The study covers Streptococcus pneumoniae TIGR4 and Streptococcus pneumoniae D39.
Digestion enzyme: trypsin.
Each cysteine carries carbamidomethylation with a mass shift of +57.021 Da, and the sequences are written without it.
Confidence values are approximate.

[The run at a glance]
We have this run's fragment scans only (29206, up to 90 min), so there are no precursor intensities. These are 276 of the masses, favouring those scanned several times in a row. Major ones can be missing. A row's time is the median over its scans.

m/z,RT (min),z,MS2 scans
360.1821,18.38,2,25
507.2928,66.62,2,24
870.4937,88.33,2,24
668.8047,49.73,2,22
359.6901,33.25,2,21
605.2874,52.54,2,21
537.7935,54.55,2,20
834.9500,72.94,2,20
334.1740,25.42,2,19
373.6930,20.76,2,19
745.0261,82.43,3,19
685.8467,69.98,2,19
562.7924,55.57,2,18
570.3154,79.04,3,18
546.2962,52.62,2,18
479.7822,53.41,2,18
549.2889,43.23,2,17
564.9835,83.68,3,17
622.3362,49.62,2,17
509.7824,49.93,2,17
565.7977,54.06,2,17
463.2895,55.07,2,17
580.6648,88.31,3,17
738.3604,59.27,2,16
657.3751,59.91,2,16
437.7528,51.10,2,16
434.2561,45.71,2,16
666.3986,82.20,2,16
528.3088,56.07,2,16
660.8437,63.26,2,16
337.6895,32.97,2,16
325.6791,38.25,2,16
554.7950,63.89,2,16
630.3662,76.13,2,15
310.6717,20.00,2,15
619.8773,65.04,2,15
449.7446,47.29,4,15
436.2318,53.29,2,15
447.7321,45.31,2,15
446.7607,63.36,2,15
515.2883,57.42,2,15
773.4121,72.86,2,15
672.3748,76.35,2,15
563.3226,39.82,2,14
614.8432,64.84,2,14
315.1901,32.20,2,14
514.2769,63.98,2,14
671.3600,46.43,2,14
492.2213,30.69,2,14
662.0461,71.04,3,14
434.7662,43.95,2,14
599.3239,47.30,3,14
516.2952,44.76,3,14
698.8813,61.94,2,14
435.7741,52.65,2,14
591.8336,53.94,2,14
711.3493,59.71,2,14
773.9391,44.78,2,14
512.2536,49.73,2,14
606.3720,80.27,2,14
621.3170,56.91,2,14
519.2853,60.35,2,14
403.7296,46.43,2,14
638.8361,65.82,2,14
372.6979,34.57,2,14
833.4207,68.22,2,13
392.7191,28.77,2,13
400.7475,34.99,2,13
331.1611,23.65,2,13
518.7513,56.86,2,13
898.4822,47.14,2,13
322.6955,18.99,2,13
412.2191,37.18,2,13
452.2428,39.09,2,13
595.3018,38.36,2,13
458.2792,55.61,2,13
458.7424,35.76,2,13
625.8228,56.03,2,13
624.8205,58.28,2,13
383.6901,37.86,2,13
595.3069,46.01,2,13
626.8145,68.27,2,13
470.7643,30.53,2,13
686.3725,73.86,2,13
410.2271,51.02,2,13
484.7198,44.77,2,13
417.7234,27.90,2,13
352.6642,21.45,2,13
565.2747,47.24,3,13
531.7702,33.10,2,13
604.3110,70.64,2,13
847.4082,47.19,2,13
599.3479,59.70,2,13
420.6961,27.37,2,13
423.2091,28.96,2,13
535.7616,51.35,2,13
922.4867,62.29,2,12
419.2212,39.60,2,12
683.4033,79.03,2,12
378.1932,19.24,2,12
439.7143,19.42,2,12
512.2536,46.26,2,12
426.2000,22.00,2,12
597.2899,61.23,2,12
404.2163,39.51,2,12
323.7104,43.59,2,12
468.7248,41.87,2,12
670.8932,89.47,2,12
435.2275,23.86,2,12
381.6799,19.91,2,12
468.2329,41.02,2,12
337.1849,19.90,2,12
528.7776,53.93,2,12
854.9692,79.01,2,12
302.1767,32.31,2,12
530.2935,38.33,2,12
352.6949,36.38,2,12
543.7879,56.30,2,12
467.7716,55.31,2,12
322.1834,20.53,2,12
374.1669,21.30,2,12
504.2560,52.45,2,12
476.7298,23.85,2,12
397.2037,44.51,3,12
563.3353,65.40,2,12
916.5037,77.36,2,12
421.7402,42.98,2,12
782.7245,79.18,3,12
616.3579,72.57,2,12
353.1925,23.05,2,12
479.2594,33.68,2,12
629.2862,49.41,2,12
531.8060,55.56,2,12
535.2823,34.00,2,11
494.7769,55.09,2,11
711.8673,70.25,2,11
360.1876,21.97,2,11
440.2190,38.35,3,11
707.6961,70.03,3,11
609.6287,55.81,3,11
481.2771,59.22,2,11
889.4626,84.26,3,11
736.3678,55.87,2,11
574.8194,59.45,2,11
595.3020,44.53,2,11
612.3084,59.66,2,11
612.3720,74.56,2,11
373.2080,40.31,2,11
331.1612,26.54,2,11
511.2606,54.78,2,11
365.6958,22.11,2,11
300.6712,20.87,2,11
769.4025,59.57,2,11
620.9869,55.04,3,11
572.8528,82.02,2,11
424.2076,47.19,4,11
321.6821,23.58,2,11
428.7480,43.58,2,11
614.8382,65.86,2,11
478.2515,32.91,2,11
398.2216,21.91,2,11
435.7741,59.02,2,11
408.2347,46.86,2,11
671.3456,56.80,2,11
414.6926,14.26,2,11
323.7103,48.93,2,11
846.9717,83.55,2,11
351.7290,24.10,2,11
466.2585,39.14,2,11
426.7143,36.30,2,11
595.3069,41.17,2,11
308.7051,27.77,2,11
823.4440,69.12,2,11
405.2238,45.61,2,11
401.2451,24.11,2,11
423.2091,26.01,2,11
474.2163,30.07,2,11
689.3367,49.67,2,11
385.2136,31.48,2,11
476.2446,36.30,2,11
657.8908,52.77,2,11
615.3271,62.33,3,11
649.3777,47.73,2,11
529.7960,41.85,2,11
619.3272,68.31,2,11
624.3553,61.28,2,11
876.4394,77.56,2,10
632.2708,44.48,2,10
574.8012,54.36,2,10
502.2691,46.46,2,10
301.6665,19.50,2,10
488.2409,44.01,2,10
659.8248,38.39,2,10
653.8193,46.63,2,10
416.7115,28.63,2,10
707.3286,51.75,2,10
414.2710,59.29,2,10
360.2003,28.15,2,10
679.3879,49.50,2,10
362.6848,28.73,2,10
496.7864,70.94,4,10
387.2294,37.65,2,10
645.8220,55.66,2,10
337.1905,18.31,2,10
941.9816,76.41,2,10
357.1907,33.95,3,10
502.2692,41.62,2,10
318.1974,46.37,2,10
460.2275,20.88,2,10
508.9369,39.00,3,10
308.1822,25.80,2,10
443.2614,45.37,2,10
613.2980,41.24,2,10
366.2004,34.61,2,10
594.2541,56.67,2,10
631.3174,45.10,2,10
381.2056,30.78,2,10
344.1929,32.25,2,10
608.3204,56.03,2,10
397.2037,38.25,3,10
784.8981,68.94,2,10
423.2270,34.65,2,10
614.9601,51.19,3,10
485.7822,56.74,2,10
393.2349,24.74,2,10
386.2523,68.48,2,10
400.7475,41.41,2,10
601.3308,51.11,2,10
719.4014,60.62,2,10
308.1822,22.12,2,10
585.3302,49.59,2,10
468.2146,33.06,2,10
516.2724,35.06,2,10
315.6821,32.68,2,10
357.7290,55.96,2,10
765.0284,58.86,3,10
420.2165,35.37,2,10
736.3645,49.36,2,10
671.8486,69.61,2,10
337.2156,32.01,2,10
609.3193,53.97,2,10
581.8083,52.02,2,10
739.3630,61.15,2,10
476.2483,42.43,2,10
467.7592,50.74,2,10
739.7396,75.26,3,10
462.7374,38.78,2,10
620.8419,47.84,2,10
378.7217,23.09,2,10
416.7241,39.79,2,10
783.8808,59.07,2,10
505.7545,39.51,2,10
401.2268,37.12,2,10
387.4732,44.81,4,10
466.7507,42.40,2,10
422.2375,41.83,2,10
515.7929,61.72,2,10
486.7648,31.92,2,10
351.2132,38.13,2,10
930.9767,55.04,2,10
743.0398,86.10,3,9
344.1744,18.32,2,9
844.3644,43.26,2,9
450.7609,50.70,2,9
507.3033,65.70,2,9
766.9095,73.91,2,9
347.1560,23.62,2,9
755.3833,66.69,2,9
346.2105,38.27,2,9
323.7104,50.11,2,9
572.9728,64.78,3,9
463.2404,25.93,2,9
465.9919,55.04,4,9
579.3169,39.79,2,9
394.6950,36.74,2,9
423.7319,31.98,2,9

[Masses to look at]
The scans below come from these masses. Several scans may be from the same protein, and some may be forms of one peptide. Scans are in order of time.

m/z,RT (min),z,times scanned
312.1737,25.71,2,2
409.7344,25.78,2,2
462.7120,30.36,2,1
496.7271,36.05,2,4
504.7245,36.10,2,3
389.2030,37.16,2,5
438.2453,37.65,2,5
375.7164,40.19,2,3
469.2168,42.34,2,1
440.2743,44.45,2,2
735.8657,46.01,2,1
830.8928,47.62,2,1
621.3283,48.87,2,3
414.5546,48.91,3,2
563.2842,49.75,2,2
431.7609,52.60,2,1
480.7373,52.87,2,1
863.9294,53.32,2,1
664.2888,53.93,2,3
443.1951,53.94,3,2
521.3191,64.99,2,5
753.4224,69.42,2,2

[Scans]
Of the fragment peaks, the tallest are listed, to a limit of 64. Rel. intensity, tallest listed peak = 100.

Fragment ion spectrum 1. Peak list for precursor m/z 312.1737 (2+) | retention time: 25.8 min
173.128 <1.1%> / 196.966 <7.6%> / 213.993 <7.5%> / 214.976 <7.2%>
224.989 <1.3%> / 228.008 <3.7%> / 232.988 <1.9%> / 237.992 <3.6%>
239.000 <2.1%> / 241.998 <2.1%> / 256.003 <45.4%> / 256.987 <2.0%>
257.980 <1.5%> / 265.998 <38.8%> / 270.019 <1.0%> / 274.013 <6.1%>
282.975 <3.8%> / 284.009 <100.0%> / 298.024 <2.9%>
Annotated peaks: no ion series assigned
Assignment: unassigned

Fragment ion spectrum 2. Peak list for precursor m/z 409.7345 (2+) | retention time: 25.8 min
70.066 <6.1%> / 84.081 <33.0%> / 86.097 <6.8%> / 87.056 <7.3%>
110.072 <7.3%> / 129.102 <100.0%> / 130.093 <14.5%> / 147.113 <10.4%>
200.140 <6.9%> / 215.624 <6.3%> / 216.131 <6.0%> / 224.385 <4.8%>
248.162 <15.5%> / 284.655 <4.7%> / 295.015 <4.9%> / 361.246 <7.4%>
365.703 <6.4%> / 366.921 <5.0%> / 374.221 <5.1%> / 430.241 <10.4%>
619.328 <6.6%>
Annotated peaks:
- y1, 147.113
- y2, 248.162
- y3, 361.246
- y5, 619.328
- y6(2+), 374.221
- b2, 200.140
- y1-18, 129.102
- y6-17(2+), 365.703
- immonium K-17, 84.081
- immonium L/I, 86.097
Assignment: AKEELTK
Match confidence: almost certain, 98%

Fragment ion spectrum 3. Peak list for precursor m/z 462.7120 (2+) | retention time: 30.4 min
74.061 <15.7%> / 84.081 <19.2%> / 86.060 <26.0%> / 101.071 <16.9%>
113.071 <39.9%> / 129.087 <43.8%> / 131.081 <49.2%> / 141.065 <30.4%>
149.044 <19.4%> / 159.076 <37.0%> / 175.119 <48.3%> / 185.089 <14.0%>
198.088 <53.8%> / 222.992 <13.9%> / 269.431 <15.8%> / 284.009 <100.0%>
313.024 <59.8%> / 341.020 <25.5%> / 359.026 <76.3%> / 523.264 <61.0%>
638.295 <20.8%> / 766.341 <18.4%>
Annotated peaks:
- y1, 175.119
- y4, 523.264
- y5, 638.295
- y7, 766.341
- b2, 159.076
- b2-18, 141.065
- b3-18, 198.088
- a2, 131.081
- immonium T, 74.061
- immonium Q, 101.071
Assignment: GTGADGYQR
Match confidence: almost certain, 99%

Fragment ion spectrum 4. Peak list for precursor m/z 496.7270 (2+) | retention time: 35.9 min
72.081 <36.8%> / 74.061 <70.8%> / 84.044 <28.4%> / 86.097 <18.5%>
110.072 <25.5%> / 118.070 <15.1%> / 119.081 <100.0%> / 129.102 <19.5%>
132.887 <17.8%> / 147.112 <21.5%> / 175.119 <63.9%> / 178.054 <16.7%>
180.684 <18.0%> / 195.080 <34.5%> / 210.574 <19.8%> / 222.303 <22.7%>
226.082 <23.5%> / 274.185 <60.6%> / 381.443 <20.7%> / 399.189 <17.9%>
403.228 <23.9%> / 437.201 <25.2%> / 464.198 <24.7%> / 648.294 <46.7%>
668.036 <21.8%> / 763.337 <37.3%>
Annotated peaks:
- y1, 175.119
- y2, 274.185
- y3, 403.228
- y6, 763.337
- y7-18(2+), 437.201
- a1, 74.061
- immonium V, 72.081
- immonium E-18, 84.044
Assignment: TQDNMEVR
Match confidence: almost certain, 98%

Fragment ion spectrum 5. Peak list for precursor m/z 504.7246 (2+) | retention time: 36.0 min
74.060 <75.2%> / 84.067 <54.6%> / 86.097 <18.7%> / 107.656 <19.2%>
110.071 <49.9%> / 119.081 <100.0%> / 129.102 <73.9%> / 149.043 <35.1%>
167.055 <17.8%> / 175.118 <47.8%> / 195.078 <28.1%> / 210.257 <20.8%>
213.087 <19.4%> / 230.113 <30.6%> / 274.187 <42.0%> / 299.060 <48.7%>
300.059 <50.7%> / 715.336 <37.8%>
Annotated peaks:
- y1, 175.118
- y2, 274.187
- b2, 230.113
- y6-64, 715.336
- b2-17, 213.087
- a1, 74.060
Assignment: TQDNM(ox)EVR
Match confidence: highly likely, 90%

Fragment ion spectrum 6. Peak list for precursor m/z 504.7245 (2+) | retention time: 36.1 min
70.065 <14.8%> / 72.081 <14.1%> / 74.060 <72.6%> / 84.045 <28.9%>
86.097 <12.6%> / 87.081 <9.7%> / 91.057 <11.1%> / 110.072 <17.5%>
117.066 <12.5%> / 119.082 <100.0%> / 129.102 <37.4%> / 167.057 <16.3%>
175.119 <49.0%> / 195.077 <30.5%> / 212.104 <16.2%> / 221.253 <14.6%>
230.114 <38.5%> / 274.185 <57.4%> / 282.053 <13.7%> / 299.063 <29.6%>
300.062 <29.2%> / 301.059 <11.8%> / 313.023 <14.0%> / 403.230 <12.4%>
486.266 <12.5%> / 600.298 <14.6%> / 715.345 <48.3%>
Same precursor as scan 5 and at about the same time. The peaks in common include that scan's b2, y1 and y2.
Annotated peaks:
- y1, 175.119
- y2, 274.185
- y3, 403.230
- b2, 230.114
- y4-64, 486.266
- b2-18, 212.104
- a1, 74.060
- immonium V, 72.081
- immonium E-18, 84.045
Assignment: TQDNM(ox)EVR
Match confidence: almost certain, 99%

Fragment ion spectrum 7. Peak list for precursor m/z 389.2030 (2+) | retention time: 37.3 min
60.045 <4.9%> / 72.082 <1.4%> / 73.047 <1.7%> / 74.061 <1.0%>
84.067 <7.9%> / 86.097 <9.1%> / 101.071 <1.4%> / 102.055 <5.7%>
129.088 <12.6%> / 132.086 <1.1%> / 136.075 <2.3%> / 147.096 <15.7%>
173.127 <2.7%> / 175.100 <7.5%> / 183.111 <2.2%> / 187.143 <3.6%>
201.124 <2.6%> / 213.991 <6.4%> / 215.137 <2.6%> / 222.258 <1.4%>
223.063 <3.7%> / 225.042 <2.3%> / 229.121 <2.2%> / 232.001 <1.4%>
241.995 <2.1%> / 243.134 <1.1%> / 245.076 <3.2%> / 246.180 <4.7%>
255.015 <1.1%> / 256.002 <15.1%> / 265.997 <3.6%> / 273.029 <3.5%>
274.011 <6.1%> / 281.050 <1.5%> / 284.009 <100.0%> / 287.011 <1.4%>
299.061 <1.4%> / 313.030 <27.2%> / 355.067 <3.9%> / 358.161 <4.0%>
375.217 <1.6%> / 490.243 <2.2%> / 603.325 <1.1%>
Annotated peaks:
- y2, 246.180
- y3, 375.217
- y4, 490.243
- y5, 603.325
- a1, 60.045
- immonium V, 72.082
- immonium L/I, 86.097
- immonium E, 102.055
Assignment: SSLDEVK
Match confidence: highly likely, 90%

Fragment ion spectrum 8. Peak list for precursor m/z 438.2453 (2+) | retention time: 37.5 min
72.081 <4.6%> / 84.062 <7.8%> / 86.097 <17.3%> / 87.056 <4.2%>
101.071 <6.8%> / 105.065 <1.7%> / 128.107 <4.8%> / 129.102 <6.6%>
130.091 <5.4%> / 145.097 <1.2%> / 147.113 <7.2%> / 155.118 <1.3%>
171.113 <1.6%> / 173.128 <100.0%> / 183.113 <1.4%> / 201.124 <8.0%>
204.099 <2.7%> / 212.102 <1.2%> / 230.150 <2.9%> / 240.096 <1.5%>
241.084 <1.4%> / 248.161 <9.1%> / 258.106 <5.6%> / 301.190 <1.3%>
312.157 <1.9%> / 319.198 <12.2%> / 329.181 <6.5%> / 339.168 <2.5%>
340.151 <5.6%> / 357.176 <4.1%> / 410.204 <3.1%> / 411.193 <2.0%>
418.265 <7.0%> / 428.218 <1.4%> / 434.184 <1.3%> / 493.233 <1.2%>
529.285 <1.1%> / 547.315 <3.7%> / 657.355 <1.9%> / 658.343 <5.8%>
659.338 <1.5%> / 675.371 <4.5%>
Annotated peaks:
- y1, 147.113
- y2, 248.161
- y3, 319.198
- y4, 418.265
- y5, 547.315
- y6, 675.371
- b2, 201.124
- b3, 329.181
- y1-18, 129.102
- y2-18, 230.150
- y6-18, 657.355
- y6-17, 658.343
- b2-18, 183.113
- b3-17, 312.157
- a2, 173.128
- a3, 301.190
- internal VA, 171.113
- internal QEV-18, 339.168
- internal QEV, 357.176
- immonium V, 72.081
- immonium L/I, 86.097
- immonium Q, 101.071
Assignment: SIQEVATK
Match confidence: almost certain, 99%

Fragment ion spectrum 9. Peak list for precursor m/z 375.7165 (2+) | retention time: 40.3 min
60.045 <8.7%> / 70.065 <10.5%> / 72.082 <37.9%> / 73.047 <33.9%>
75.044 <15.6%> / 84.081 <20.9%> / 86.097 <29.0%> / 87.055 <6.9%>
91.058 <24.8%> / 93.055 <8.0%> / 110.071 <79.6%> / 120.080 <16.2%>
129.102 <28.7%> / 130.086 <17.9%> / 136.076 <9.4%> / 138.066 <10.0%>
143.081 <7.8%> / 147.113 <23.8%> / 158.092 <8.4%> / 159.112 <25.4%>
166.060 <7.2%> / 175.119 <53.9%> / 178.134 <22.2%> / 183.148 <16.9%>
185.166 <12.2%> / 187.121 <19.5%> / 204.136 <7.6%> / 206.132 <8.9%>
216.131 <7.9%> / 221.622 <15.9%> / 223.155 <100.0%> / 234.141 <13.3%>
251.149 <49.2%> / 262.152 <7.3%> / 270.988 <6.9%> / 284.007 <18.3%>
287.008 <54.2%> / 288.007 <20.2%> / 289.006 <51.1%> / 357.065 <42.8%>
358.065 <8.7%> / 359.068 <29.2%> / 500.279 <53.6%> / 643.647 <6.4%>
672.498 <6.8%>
Annotated peaks: no ion series assigned
Assignment: no reliable match

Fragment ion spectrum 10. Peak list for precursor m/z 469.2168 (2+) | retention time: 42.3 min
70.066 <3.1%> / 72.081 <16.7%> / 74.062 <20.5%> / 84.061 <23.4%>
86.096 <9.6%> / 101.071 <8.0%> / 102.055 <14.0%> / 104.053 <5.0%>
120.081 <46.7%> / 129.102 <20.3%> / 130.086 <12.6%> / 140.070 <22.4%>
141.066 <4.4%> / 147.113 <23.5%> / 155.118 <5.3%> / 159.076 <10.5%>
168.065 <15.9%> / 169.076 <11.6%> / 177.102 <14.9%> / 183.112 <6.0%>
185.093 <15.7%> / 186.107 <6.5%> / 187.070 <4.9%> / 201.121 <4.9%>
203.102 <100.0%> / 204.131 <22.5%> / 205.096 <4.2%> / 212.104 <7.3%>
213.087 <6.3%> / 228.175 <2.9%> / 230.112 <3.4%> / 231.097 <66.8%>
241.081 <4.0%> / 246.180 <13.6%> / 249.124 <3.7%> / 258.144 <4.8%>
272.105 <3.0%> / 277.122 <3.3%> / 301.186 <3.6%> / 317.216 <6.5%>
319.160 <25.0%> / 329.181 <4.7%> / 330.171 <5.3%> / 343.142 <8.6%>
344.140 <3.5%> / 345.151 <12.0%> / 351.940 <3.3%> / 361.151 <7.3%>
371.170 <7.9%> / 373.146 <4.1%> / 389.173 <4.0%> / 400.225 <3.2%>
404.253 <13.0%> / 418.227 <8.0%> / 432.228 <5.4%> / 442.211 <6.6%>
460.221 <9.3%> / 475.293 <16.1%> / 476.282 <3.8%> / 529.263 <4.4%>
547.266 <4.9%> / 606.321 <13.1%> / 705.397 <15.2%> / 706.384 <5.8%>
Annotated peaks: no ion series assigned
Assignment: no reliable match

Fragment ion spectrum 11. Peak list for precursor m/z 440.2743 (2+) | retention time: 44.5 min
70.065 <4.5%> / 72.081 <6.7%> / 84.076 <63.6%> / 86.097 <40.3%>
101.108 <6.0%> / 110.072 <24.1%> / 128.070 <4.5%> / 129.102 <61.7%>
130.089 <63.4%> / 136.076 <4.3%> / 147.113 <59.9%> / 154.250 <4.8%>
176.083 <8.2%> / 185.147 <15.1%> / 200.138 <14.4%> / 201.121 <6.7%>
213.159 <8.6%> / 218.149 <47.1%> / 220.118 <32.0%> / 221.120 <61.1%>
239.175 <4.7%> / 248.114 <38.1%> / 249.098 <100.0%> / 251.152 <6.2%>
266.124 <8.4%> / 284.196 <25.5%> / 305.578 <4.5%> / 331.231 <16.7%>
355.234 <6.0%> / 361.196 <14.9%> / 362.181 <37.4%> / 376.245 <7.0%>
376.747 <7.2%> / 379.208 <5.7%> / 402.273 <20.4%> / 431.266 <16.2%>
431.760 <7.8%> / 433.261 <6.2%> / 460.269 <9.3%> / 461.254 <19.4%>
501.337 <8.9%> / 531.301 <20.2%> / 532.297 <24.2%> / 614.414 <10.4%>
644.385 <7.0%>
Annotated peaks:
- y1, 147.113
- y2, 218.149
- y3, 331.231
- y4, 402.273
- y5, 501.337
- y7(2+), 376.245
- b2, 266.124
- b3, 379.208
- y1-18, 129.102
- y2-18, 200.138
- y2-17, 201.121
- b2-18, 248.114
- b2-17, 249.098
- b3-18, 361.196
- b3-17, 362.181
- b4-18, 460.269
- b4-17, 461.254
- b5-18, 531.301
- b6-18, 644.385
- p-18(2+), 431.266
- p-17(2+), 431.760
- internal LV, 213.159
- internal LVA, 284.196
- internal VALA, 355.234
- immonium V, 72.081
- immonium L/I, 86.097
- immonium K, 101.108
- immonium H, 110.072
Assignment: QHLVALAK
Match confidence: almost certain, 99%

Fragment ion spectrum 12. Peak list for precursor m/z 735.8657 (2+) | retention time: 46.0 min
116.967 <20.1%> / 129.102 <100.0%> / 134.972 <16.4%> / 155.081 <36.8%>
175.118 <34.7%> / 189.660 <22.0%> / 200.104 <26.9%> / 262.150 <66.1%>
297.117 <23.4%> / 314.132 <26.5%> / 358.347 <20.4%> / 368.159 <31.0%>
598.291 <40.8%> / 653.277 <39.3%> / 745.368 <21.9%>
Annotated peaks:
- y1, 175.118
- y2, 262.150
- y5, 653.277
- y10(2+), 598.291
Assignment: FKPTDTKFEDSR
Match confidence: highly likely, 90%

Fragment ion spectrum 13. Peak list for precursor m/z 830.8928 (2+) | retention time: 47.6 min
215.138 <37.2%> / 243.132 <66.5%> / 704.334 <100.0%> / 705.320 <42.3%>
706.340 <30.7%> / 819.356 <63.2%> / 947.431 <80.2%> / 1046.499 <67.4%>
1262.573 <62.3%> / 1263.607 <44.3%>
Annotated peaks:
- y7, 704.334
- y8, 819.356
- y9, 947.431
- y10, 1046.499
- y12, 1262.573
- b2, 243.132
- a2, 215.138
Assignment: IEGVSEVQDGGANTER
Match confidence: highly likely, 90%

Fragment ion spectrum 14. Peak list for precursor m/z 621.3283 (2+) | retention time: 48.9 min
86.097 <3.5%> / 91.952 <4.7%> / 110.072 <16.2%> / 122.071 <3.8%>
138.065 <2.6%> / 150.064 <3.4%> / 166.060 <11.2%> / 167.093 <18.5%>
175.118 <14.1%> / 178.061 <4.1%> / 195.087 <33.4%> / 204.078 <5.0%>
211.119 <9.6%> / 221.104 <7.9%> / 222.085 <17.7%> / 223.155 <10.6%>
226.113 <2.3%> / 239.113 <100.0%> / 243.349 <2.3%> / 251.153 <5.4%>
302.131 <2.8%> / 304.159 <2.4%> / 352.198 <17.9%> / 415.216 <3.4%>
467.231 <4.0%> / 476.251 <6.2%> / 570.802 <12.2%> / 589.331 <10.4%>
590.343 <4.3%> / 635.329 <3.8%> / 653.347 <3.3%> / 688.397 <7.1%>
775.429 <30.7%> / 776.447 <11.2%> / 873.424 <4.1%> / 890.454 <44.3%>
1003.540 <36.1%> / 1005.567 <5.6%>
Annotated peaks:
- y1, 175.118
- y2, 304.159
- y4, 476.251
- y5, 589.331
- y6, 688.397
- y7, 775.429
- y8, 890.454
- y9, 1003.540
- y10(2+), 570.802
- b2, 239.113
- b3, 352.198
- b4, 467.231
- y8-17, 873.424
- b2-18, 221.104
- a2, 211.119
- internal IDSV, 415.216
- immonium L/I, 86.097
- immonium H, 110.072
Assignment: THIDSVIATER
Match confidence: almost certain, 99%

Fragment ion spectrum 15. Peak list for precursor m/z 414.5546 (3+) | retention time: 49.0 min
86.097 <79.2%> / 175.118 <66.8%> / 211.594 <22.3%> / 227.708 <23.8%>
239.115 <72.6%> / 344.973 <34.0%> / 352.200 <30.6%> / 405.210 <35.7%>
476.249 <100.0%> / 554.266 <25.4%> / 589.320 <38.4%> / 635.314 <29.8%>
Same neutral mass as scan 14, at another charge and at about the same time. Recurring here: that scan's b2, b3, y1 and y4.
Annotated peaks:
- y1, 175.118
- y3, 405.210
- y4, 476.249
- b2, 239.115
- b3, 352.200
- b5, 554.266
- b6-18, 635.314
- immonium L/I, 86.097
Assignment: THIDSVIATER
Match confidence: almost certain, 99%

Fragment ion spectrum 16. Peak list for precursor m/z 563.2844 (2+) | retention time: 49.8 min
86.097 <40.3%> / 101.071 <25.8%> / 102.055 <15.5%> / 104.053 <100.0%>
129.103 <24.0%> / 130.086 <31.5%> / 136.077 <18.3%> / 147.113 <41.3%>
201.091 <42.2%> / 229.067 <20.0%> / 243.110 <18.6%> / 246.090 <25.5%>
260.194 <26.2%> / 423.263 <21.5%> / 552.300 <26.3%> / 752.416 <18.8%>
Annotated peaks:
- y1, 147.113
- y2, 260.194
- y3, 423.263
- y4, 552.300
- y6, 752.416
- b2, 246.090
- y1-18, 129.103
- y1-17, 130.086
- b2-17, 229.067
- internal NQ, 243.110
- immonium L/I, 86.097
- immonium Q, 101.071
- immonium E, 102.055
- immonium M, 104.053
- immonium Y, 136.077
Assignment: MNQTVEYIK
Match confidence: almost certain, 99%

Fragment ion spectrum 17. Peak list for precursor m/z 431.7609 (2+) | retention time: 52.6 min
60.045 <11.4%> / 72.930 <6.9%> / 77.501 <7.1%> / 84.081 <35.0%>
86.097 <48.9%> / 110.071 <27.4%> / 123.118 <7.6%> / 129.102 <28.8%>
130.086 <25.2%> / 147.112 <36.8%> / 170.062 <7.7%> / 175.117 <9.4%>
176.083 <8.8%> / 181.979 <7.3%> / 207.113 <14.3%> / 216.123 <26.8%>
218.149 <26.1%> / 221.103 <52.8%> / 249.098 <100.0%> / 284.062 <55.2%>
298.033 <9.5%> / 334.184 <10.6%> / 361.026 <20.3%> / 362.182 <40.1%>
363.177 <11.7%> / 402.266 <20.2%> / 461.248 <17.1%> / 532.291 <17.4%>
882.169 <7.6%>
Compared with scan 11, this peptide measures about 17.03 Da lighter. Shared peaks include that scan's y1, y2 and y4. Moved by the same mass: scan 11's b2 to 249.098, b3 to 362.182.
Annotated peaks:
- y1, 147.112
- y2, 218.149
- y4, 402.266
- b2, 249.098
- b3, 362.182
- b4, 461.248
- b5, 532.291
- y1-18, 129.102
- y1-17, 130.086
- a2, 221.103
- a3, 334.184
- immonium K-17, 84.081
- immonium L/I, 86.097
- immonium H, 110.071
Assignment: (pyro)-QHLVALAK
Match confidence: almost certain, 99%

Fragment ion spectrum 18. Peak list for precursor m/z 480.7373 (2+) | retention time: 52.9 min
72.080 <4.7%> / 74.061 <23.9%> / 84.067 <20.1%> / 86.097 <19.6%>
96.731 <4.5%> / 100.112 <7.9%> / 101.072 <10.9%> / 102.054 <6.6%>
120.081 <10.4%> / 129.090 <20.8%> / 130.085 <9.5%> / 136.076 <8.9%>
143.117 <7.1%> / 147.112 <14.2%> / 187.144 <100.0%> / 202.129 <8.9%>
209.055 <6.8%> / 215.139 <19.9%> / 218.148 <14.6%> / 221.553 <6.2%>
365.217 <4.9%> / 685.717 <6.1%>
Annotated peaks: no ion series assigned
Assignment: unknown

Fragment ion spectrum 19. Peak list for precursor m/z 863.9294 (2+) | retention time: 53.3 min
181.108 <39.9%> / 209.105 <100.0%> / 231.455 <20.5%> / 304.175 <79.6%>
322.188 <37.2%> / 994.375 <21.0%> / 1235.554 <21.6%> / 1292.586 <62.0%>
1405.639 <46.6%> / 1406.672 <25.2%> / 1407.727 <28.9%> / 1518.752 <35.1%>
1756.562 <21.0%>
Annotated peaks:
- y11, 1235.554
- y12, 1292.586
- y14, 1518.752
- b2, 209.105
- b3, 322.188
- b3-18, 304.175
- a2, 181.108
Assignment: HALLGAGIESSHSYER
Match confidence: highly likely, 90%

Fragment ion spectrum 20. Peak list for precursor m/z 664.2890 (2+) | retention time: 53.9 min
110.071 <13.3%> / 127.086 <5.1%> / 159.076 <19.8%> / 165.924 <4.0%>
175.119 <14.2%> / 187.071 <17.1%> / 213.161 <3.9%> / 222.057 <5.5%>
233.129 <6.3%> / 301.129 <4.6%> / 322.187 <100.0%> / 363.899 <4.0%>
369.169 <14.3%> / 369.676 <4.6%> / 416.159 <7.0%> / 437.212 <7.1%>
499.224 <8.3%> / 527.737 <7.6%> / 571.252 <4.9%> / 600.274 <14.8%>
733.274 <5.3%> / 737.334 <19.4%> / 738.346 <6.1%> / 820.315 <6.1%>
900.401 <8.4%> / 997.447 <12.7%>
Annotated peaks:
- y1, 175.119
- y2, 322.187
- y3, 437.212
- y4, 600.274
- y5, 737.334
- y5(2+), 369.169
- y6, 900.401
- y7, 997.447
- y7(2+), 499.224
- y8(2+), 527.737
- y9(2+), 571.252
- b2, 187.071
- a2, 159.076
- internal YH, 301.129
- immonium H, 110.071
Assignment: DASGPYHYDFR
Match confidence: almost certain, 99%

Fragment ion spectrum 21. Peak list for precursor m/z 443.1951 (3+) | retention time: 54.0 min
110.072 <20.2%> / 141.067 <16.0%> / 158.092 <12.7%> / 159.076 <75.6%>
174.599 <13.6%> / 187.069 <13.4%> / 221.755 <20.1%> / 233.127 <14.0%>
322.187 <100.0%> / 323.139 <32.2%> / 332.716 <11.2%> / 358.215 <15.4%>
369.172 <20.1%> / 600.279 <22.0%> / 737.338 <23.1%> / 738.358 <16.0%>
Same neutral mass as scan 20, at another charge and at about the same time. Recurring here: that scan's b2, y2, y4, y5 and y5(2+).
Annotated peaks:
- y2, 322.187
- y4, 600.279
- y5, 737.338
- y5(2+), 369.172
- b2, 187.069
- y1-17, 158.092
- a2, 159.076
- immonium H, 110.072
Assignment: DASGPYHYDFR
Match confidence: highly likely, 90%

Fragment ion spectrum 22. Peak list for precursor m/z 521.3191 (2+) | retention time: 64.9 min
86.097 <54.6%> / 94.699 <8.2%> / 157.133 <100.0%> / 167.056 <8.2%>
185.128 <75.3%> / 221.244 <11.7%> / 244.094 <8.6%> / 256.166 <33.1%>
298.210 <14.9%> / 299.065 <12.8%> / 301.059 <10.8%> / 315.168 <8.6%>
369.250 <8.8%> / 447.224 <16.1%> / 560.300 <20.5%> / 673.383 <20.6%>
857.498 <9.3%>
Annotated peaks:
- y4, 447.224
- y5, 560.300
- y6, 673.383
- y8, 857.498
- b2, 185.128
- b3, 256.166
- b4, 369.250
- y3-18, 315.168
- a2, 157.133
- internal NE, 244.094
- immonium L/I, 86.097
Assignment: ALAILLNEGK
Match confidence: almost certain, 99%

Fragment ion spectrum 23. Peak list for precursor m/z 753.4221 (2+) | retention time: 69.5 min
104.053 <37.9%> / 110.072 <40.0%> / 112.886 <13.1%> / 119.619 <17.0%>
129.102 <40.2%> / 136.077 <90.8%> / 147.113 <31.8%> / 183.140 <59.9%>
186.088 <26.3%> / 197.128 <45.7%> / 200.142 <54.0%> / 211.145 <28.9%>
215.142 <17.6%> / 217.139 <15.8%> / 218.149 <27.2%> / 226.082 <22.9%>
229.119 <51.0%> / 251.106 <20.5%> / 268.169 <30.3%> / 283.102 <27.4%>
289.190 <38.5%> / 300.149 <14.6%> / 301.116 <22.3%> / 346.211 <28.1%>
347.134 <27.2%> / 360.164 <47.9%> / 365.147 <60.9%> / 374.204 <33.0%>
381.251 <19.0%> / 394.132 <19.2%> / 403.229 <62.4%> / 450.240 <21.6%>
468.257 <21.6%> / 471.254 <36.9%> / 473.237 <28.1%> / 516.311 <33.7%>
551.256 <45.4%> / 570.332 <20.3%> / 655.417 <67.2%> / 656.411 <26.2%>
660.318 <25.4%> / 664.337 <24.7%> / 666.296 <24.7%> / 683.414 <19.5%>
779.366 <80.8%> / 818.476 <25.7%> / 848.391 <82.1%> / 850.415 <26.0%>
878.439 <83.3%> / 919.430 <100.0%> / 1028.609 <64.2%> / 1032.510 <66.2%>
Annotated peaks:
- y1, 147.113
- y3, 346.211
- y6, 655.417
- y7, 818.476
- y9, 1028.609
- b2, 251.106
- b3, 365.147
- y1-18, 129.102
- b3-18, 347.134
- internal PVIA, 381.251
- internal PIYPV, 570.332
- internal PIYPVI, 683.414
- immonium Y, 136.077
Assignment: YSNIPIYPVIAQK
Match confidence: almost certain, 99%

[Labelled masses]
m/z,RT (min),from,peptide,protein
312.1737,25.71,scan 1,unlabelled,-
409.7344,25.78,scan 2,AKEELTK,"Iron-compound ABC transporter, iron-compound-binding protein (A0A0H2URK5)"
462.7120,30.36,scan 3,GTGADGYQR,Uncharacterized protein (A0A0H2US03)
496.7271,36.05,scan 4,TQDNMEVR,Uncharacterized protein (A0A0H2ZNC3)
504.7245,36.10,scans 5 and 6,TQDNM(ox)EVR,Uncharacterized protein (A0A0H2ZNC3)
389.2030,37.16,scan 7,SSLDEVK,"Iron-compound ABC transporter, iron-compound-binding protein (A0A0H2URK5)"
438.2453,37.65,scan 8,SIQEVATK,"Iron-compound ABC transporter, iron-compound-binding protein (A0A0H2URK5)"
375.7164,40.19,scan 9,unlabelled,-
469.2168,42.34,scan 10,unlabelled,-
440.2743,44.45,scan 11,QHLVALAK,Uncharacterized protein (A0A0H2ZNC3)
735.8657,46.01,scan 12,FKPTDTKFEDSR,"Iron-compound ABC transporter, iron-compound-binding protein (A0A0H2URK5)"
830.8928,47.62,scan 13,IEGVSEVQDGGANTER,ftsX
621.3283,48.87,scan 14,THIDSVIATER,Uncharacterized protein (A0A0H2ZNC3)
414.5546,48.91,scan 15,THIDSVIATER,Uncharacterized protein (A0A0H2ZNC3)
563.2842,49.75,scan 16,MNQTVEYIK,Uncharacterized protein (A0A0H2ZNC3)
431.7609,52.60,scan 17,(pyro)-QHLVALAK,Uncharacterized protein (A0A0H2ZNC3)
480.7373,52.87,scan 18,unlabelled,-
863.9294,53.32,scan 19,HALLGAGIESSHSYER,Uncharacterized protein (A0A0H2ZNC3)
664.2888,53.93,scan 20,DASGPYHYDFR,Uncharacterized protein (A0A0H2ZNC3)
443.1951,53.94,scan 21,DASGPYHYDFR,Uncharacterized protein (A0A0H2ZNC3)
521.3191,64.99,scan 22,ALAILLNEGK,"Iron-compound ABC transporter, iron-compound-binding protein (A0A0H2URK5)"
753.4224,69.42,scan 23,YSNIPIYPVIAQK,hsdS

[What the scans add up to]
- Scans 2, 7, 8, 12 and 22: 5 peptides of Iron-compound ABC transporter, iron-compound-binding protein (SP_1872, A0A0H2URK5). These scans cover residues 46-52, 173-179, 183-190, 198-207 and 226-237 of its 321 residues.
- Scans 4, 5, 6, 11, 14, 15, 16, 17, 19, 20 and 21: 6 peptides of Uncharacterized protein (SPD_0547, A0A0H2ZNC3). These scans cover residues 1-9, 134-141, 259-277 and 307-333 of its 345 residues.